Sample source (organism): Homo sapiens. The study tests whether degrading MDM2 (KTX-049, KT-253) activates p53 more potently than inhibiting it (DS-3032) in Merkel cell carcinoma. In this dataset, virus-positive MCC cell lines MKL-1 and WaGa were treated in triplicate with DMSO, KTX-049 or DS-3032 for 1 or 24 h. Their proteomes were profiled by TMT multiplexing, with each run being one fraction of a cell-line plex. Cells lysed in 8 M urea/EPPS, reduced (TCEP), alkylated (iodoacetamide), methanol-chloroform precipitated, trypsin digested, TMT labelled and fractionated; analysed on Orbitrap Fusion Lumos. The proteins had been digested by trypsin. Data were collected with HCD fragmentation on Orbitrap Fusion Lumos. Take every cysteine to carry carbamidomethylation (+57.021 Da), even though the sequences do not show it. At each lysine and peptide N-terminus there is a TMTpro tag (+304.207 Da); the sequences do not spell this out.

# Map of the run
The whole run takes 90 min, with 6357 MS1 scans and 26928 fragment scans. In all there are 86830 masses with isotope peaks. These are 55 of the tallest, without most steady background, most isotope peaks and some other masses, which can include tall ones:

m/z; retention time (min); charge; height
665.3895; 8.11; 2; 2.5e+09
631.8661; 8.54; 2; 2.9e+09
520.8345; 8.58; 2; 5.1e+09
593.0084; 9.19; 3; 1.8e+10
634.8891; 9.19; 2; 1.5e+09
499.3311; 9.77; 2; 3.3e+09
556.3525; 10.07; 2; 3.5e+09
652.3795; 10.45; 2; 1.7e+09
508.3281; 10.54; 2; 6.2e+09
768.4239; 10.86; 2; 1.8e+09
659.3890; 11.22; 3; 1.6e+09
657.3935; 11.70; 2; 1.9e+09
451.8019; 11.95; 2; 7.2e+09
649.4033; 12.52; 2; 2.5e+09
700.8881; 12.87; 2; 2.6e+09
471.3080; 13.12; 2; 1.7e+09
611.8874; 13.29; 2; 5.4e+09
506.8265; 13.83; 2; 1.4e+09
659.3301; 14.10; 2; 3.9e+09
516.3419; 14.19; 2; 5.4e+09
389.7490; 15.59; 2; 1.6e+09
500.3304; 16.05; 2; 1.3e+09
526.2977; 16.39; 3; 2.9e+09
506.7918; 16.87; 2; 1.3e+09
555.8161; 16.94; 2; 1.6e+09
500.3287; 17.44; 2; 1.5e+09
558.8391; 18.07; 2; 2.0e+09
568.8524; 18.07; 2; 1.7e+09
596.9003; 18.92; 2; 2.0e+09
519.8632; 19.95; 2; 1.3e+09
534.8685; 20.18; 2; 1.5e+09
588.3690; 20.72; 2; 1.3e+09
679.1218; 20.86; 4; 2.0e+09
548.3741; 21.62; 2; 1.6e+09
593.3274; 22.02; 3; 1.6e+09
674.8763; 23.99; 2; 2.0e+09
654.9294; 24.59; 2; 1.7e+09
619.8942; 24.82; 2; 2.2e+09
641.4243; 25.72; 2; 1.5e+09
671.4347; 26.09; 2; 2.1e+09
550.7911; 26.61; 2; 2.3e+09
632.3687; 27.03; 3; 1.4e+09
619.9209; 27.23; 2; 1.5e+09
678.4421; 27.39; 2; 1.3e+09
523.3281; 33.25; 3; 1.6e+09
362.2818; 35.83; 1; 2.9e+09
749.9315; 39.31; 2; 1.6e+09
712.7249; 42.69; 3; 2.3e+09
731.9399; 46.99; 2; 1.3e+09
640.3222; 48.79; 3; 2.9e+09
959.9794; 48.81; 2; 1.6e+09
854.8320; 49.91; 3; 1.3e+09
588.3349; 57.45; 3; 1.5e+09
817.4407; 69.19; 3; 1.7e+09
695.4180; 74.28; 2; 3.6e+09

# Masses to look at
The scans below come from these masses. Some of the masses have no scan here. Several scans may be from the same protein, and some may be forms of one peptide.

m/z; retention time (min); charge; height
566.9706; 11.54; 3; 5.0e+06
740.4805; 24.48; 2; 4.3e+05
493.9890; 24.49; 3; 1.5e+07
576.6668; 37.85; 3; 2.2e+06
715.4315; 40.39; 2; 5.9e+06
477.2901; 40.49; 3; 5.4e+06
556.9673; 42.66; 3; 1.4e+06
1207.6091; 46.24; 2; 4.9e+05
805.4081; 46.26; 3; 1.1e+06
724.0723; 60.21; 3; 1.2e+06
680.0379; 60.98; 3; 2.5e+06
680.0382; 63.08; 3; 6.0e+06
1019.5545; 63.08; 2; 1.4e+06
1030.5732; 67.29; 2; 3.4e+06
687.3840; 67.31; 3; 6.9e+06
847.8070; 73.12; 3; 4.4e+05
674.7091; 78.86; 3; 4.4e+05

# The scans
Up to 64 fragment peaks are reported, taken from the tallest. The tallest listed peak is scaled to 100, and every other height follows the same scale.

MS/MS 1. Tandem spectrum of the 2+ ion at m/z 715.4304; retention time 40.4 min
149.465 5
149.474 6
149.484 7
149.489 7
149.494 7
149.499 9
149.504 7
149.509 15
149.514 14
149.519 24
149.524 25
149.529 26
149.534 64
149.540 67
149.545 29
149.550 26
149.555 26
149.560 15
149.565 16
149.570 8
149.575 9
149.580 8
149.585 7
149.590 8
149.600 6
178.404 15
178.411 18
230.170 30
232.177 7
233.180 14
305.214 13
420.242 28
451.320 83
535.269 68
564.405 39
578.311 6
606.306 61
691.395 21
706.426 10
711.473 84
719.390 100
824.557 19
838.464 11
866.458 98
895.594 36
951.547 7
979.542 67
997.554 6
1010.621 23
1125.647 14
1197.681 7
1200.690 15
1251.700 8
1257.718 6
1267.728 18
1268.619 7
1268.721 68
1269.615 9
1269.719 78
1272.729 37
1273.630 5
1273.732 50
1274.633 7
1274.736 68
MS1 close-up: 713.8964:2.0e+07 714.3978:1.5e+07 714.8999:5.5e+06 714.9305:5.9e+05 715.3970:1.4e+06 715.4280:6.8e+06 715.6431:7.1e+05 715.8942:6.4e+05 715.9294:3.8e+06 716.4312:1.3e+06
Likeliest peptide: DDAIFIK
P(correct): 99%
Fragment ions: 451.320 is y1, 564.405 is y2, 711.473 is y3, 824.557 is y4, 895.594 is y5, 1010.621 is y6, 420.242 is b1, 535.269 is b2, 606.306 is b3, 719.390 is b4, 866.458 is b5, 979.542 is b6, 578.311 is a3, 691.395 is a4, 838.464 is a5, 951.547 is a6, 706.426 is precursor-H2O²⁺, 305.214 is tag ion

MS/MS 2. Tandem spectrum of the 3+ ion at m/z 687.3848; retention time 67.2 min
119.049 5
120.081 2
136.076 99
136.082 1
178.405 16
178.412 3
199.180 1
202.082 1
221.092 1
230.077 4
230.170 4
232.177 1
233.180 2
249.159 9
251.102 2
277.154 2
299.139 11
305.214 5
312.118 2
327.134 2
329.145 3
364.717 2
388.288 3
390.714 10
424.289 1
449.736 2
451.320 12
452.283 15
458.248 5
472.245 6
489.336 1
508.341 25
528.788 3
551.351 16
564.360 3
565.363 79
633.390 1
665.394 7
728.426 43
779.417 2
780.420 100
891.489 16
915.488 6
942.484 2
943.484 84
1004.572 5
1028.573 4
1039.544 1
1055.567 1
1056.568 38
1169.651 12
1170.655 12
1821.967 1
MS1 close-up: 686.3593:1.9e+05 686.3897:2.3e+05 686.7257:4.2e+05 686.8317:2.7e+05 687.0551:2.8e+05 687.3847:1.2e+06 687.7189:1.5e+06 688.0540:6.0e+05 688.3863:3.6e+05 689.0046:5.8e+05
Likeliest peptide: FVNDYILYYGGK
P(correct): 99%
Fragment ions: 451.320 is y1, 508.341 is y2, 565.363 is y3, 728.426 is y4, 364.717 is y4²⁺, 891.489 is y5, 1004.572 is y6, 452.283 is b1, 551.351 is b2, 665.394 is b3, 780.420 is b4, 943.484 is b5, 1056.568 is b6, 1169.651 is b7, 1039.544 is b6-NH3, 424.289 is a1, 915.488 is a5, 1028.573 is a6, 202.082 is internal ND-CO, 221.092 is internal YG, 230.077 is internal ND, 249.159 is internal YI-CO, 277.154 is internal YI, 299.139 is internal YY-CO, 327.134 is internal YY, 329.145 is internal VND, 120.081 is immonium F, 136.076 is immonium Y, 305.214 is tag ion, 1170.655 is b7+i

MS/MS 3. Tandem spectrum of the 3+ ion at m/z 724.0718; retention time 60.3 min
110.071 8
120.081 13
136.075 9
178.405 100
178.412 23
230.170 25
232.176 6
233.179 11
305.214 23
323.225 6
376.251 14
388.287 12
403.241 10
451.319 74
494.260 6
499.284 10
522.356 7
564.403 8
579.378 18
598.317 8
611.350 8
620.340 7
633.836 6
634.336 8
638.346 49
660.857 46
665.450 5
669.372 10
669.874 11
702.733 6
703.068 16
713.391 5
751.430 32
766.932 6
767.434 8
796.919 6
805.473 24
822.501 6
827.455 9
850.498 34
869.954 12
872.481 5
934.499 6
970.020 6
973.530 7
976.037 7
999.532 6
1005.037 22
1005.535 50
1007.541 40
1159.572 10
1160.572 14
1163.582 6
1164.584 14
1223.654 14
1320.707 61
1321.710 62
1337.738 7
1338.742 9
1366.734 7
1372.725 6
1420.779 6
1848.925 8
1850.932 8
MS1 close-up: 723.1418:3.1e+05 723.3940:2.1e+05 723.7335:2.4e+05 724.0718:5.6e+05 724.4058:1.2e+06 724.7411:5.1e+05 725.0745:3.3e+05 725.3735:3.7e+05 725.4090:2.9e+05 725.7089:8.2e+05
Likeliest peptide: AFDLVPPEAVPEQK + a sodium ion in place of a proton (+21.982 Da) (site open)
P(correct): 90%
Fragment ions: 451.319 is y1, 579.378 is y2, 805.473 is y4, 403.241 is y4²⁺, 1223.654 is y8, 1320.707 is y9, 660.857 is y9²⁺, 766.932 is y11²⁺, 376.251 is b1, 638.346 is b3, 751.430 is b4, 850.498 is b5, 620.340 is b3-H2O, 822.501 is a5, 120.081 is immonium F, 305.214 is tag ion, 767.434 is y11²⁺+i, 1321.710 is y9+i

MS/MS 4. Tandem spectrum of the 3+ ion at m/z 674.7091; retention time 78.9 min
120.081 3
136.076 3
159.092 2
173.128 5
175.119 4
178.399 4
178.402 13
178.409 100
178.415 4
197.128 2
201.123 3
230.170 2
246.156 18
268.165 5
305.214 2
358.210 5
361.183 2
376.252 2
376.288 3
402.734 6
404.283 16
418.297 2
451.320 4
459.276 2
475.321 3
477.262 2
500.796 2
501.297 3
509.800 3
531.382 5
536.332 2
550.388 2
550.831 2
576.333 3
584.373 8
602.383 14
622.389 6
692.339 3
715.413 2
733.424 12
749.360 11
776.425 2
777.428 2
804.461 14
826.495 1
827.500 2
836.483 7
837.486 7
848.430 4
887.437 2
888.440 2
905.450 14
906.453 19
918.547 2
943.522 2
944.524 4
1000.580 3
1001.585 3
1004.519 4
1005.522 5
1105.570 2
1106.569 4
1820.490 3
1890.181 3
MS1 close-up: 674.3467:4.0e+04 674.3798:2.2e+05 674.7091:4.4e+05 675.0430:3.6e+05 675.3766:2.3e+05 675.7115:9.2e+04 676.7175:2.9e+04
Likeliest peptide: VPTMALTVGVGTVMDAR
P(correct): 99%
Fragment ions: 175.119 is y1, 246.156 is y2, 361.183 is y3, 692.339 is y6, 749.360 is y7, 848.430 is y8, 905.450 is y9, 1004.519 is y10, 1105.570 is y11, 404.283 is b1, 602.383 is b3, 733.424 is b4, 804.461 is b5, 887.437 is y9-H2O, 584.373 is b3-H2O, 715.413 is b4-H2O, 1000.580 is b7-H2O, 376.288 is a1, 305.214 is tag ion

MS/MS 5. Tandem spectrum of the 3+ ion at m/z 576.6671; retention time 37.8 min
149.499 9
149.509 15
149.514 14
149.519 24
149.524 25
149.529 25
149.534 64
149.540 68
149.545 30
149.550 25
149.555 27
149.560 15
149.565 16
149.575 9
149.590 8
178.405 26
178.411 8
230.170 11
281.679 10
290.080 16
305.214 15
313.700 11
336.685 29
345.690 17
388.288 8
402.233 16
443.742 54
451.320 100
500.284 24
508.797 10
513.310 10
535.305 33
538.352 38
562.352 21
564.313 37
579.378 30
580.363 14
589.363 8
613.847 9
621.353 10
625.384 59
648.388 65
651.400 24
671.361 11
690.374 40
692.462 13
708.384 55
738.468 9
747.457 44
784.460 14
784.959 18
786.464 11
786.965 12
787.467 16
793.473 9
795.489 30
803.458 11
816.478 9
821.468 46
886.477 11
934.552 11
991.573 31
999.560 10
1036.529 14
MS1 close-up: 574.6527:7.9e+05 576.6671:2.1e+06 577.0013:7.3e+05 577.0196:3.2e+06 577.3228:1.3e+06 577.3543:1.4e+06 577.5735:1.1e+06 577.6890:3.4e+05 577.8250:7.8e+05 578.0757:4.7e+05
Likeliest peptide: TELVCELQK
P(correct): 99%
Fragment ions: 451.320 is y1, 579.378 is y2, 692.462 is y3, 535.305 is b2, 648.388 is b3, 747.457 is b4, 1036.529 is b6, 562.352 is y2-NH3, 281.679 is y2-NH3²⁺, 305.214 is tag ion

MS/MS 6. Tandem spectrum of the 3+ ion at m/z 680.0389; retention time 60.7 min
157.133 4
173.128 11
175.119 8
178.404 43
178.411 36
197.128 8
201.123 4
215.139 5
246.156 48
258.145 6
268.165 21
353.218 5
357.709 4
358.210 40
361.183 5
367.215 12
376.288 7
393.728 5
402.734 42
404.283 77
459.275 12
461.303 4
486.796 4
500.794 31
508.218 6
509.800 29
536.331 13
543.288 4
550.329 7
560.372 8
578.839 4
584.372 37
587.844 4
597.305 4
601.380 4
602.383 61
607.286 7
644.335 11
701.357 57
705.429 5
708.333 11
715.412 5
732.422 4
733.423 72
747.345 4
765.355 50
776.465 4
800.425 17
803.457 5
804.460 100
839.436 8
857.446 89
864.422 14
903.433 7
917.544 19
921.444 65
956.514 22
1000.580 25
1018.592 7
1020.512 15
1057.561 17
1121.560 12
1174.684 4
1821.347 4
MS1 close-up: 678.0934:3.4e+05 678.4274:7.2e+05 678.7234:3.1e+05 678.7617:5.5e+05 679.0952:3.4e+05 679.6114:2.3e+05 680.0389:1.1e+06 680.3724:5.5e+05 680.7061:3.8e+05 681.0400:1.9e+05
Relative to scan 4, the neutral mass is about 15.99 Da heavier. Shared peaks include scan 4's b1, b3, b4, b5, y1, y2 and y3. Shifted by that mass: that scan's y6 to 708.333, y7 to 765.355, y8 to 864.422, y9 to 921.444, y10 to 1020.512.
Likeliest peptide: VPTMALTVGVGTVM(+15.99)DAR
P(correct): 99%
Fragment ions: 175.119 is y1, 246.156 is y2, 361.183 is y3, 508.218 is y4, 607.286 is y5, 708.333 is y6, 765.355 is y7, 864.422 is y8, 921.444 is y9, 1020.512 is y10, 1121.560 is y11, 404.283 is b1, 602.383 is b3, 733.423 is b4, 804.460 is b5, 917.544 is b6, 1018.592 is b7, 1174.684 is b9, 543.288 is y5-CH4SO, 701.357 is y7-CH4SO, 747.345 is y7-H2O, 800.425 is y8-CH4SO, 857.446 is y9-CH4SO, 903.433 is y9-H2O, 956.514 is y10-CH4SO, 1057.561 is y11-CH4SO, 644.335 is y13-H2O²⁺, 584.372 is b3-H2O, 715.412 is b4-H2O, 1000.580 is b7-H2O, 376.288 is a1, 705.429 is a4, 776.465 is a5, 173.128 is internal TV-CO, 197.128 is internal LT-H2O, 201.123 is internal TV, 215.139 is internal LT, 258.145 is internal TVG

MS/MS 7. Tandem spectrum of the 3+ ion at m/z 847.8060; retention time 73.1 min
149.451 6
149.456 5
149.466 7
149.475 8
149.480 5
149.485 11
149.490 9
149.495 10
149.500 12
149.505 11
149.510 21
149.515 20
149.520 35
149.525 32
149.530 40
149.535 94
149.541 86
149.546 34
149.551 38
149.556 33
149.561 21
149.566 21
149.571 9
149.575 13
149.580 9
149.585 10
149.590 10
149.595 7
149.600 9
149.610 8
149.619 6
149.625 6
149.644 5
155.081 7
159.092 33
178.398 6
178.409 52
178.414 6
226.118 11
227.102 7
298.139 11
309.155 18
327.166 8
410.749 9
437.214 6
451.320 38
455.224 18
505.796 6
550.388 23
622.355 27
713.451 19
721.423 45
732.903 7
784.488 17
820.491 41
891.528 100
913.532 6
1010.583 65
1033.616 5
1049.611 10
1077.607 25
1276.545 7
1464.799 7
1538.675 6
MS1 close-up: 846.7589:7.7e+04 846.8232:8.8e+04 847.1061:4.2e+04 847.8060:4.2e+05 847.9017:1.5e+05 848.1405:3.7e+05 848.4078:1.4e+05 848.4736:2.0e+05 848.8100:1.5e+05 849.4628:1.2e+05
Likeliest peptide: MSVVVAWPGATQPEAYVK
P(correct): 99%
Fragment ions: 451.320 is y1, 550.388 is y2, 713.451 is y3, 784.488 is y4, 913.532 is y5, 1010.583 is y6, 505.796 is y6²⁺, 1464.799 is y11, 732.903 is y11²⁺, 622.355 is b3, 721.423 is b4, 820.491 is b5, 891.528 is b6, 1077.607 is b7, 1049.611 is a7, 226.118 is internal PGA, 298.139 is internal PEA, 309.155 is internal TQP-H2O, 327.166 is internal TQP, 455.224 is internal PGATQ, 159.092 is immonium W

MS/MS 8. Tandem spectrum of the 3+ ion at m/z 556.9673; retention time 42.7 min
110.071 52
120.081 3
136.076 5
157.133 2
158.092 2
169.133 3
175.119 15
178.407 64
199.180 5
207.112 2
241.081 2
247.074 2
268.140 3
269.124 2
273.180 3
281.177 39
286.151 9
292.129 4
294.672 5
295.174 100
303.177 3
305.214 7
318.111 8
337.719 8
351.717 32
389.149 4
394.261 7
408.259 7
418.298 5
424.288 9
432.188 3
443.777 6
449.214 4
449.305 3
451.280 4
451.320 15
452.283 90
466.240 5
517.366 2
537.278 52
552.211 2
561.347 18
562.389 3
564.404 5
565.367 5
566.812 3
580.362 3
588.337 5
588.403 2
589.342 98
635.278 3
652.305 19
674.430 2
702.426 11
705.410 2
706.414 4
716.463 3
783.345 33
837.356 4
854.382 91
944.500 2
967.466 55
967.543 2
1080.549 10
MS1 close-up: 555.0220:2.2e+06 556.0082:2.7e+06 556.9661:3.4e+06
Likeliest peptide: FHLIAMDAYQR
P(correct): 99%
Fragment ions: 175.119 is y1, 303.177 is y2, 466.240 is y3, 537.278 is y4, 652.305 is y5, 783.345 is y6, 854.382 is y7, 967.466 is y8, 1080.549 is y9, 452.283 is b1, 589.342 is b2, 295.174 is b2²⁺, 702.426 is b3, 351.717 is b3²⁺, 408.259 is b4²⁺, 443.777 is b5²⁺, 566.812 is b7²⁺, 158.092 is y1-NH3, 286.151 is y2-NH3, 449.214 is y3-NH3, 635.278 is y5-NH3, 837.356 is y7-NH3, 424.288 is a1, 561.347 is a2, 674.430 is a3, 247.074 is internal MD, 292.129 is internal YQ, 318.111 is internal AMD, 389.149 is internal AMDA, 110.071 is immonium H, 120.081 is immonium F, 136.076 is immonium Y, 305.214 is tag ion

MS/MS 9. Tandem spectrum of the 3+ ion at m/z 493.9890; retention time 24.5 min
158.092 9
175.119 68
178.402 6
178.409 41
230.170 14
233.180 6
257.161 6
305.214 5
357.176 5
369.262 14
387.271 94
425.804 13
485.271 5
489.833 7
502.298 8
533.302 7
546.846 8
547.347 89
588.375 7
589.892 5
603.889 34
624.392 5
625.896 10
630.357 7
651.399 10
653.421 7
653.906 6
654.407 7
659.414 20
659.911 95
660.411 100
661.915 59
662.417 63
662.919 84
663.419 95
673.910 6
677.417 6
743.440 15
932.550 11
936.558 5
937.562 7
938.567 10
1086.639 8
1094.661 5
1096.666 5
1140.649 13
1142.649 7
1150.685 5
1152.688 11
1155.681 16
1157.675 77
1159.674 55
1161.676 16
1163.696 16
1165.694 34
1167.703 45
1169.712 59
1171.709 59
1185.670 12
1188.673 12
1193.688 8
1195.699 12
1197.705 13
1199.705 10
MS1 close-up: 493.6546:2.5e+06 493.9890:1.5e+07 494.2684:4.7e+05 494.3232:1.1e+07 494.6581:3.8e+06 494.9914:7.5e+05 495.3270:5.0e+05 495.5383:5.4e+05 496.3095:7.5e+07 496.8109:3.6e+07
Likeliest peptide: KLQDLVR
P(correct): 85%
Alternative assignments: KIQDIVR [10%]
Fragment ions (top candidate): 175.119 is y1, 387.271 is y3, 502.298 is y4, 630.357 is y5, 743.440 is y6, 369.262 is b1²⁺, 425.804 is b2²⁺, 489.833 is b3²⁺, 547.347 is b4²⁺, 603.889 is b5²⁺, 653.421 is b6²⁺, 158.092 is y1-NH3, 257.161 is y2-NH3, 485.271 is y4-NH3, 357.176 is internal LQD, 305.214 is tag ion

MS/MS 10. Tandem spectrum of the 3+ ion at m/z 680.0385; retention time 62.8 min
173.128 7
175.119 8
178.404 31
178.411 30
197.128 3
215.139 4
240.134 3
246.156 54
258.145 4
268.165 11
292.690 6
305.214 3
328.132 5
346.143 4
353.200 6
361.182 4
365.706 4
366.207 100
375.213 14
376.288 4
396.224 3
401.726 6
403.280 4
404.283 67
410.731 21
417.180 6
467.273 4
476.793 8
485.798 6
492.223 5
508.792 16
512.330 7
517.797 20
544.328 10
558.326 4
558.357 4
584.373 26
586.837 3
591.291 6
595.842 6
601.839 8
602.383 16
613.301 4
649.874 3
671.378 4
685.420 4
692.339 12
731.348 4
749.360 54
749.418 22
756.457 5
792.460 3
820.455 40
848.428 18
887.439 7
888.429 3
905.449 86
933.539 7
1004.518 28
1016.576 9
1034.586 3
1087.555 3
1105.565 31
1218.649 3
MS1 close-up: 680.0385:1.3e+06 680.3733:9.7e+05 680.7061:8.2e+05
Same precursor as scan 6, but 2 min later. A modification may sit on another residue here, which would move the fragments between the two sites. The peaks in common include that scan's b1, b3, y1, y2 and y3.
Likeliest peptide: VPTM(+15.99)ALTVGVGTVMDAR
P(correct): 99%
Fragment ions: 175.119 is y1, 246.156 is y2, 361.182 is y3, 492.223 is y4, 591.291 is y5, 692.339 is y6, 749.360 is y7, 848.428 is y8, 905.449 is y9, 1004.518 is y10, 1105.565 is y11, 1218.649 is y12, 404.283 is b1, 602.383 is b3, 749.418 is b4, 820.455 is b5, 933.539 is b6, 1034.586 is b7, 731.348 is y7-H2O, 887.439 is y9-H2O, 888.429 is y9-NH3, 1087.555 is y11-H2O, 584.373 is b3-H2O, 685.420 is b4-CH4SO, 756.457 is b5-CH4SO, 1016.576 is b7-H2O, 376.288 is a1, 792.460 is a5, 197.128 is internal LT-H2O, 215.139 is internal LT, 240.134 is internal TVG-H2O, 258.145 is internal TVG, 328.132 is internal PTM(+15.99)-H2O, 346.143 is internal PTM(+15.99), 417.180 is internal PTM(+15.99)A, 305.214 is tag ion

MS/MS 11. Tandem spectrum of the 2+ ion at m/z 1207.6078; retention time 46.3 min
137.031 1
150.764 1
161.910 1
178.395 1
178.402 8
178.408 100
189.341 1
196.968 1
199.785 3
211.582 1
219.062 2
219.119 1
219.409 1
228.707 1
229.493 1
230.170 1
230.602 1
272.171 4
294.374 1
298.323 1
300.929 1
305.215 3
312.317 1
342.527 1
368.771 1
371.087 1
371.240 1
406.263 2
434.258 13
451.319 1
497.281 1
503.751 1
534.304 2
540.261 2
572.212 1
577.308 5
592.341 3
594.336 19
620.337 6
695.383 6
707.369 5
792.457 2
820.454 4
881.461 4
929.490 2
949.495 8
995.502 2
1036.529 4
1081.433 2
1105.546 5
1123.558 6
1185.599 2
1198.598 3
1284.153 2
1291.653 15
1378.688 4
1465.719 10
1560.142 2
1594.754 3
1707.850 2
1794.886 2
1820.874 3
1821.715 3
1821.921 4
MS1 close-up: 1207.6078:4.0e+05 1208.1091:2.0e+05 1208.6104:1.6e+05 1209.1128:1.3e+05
Likeliest peptide: EWSLESSPAQNWTPPQPR
P(correct): 99%
Fragment ions: 272.171 is y2, 497.281 is y4, 594.336 is y5, 695.383 is y6, 881.461 is y7, 995.502 is y8, 1378.688 is y12, 1465.719 is y13, 1594.754 is y14, 1707.850 is y15, 1794.886 is y16, 434.258 is b1, 620.337 is b2, 707.369 is b3, 820.454 is b4, 949.495 is b5, 1036.529 is b6, 1123.558 is b7, 1291.653 is b9, 1820.874 is b13, 577.308 is y5-NH3, 1105.546 is b7-H2O, 406.263 is a1, 592.341 is a2, 792.457 is a4, 1198.598 is precursor-H2O²⁺, 305.215 is tag ion

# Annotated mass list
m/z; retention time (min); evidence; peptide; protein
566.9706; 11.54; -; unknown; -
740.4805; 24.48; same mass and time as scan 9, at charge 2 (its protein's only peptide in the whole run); KLQDLVR; TAF12 (or a close relative) (rests on one peptide)
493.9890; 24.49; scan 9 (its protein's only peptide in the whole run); KLQDLVR; TAF12 (or a close relative) (rests on one peptide)
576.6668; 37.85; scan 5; TELVCELQK; ATP13A2
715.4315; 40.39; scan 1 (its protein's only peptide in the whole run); DDAIFIK; TRAF2 (rests on one peptide)
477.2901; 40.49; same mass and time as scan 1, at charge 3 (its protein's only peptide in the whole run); DDAIFIK; TRAF2 (rests on one peptide)
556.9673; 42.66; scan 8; FHLIAMDAYQR; FRA10AC1
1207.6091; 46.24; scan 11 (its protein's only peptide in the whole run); EWSLESSPAQNWTPPQPR; ARFGAP1 (rests on one peptide)
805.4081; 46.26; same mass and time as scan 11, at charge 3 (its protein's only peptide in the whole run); EWSLESSPAQNWTPPQPR; ARFGAP1 (rests on one peptide)
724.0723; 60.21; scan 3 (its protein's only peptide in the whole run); AFDLVPPEAVPEQK + a sodium ion in place of a proton (+21.982 Da) (site open); PGM2 (rests on one peptide)
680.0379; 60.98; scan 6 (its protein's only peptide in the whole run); VPTMALTVGVGTVM(+15.99)DAR; GNPDA2 (or a close relative) (rests on one peptide)
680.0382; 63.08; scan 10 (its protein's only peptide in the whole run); VPTM(+15.99)ALTVGVGTVMDAR; GNPDA2 (or a close relative) (rests on one peptide)
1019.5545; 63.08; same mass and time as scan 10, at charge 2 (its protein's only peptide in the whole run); VPTM(+15.99)ALTVGVGTVMDAR; GNPDA2 (or a close relative) (rests on one peptide)
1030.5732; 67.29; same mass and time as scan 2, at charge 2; FVNDYILYYGGK; FRA10AC1
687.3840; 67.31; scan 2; FVNDYILYYGGK; FRA10AC1
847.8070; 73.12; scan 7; MSVVVAWPGATQPEAYVK; ATP13A2
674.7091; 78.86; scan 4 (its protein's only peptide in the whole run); VPTMALTVGVGTVMDAR; GNPDA2 (or a close relative) (rests on one peptide)

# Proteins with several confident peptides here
- Scans 2 and 8: 2 peptides of Protein FRA10AC1 (FRA10AC1, Q70Z53). These scans cover residues 66-76 and 80-91 of its 315 residues.
- Scans 5 and 7: 2 peptides of Polyamine-transporting ATPase 13A2 (ATP13A2, Q9NQ11). These scans cover residues 637-654 and 860-868 of its 1180 residues.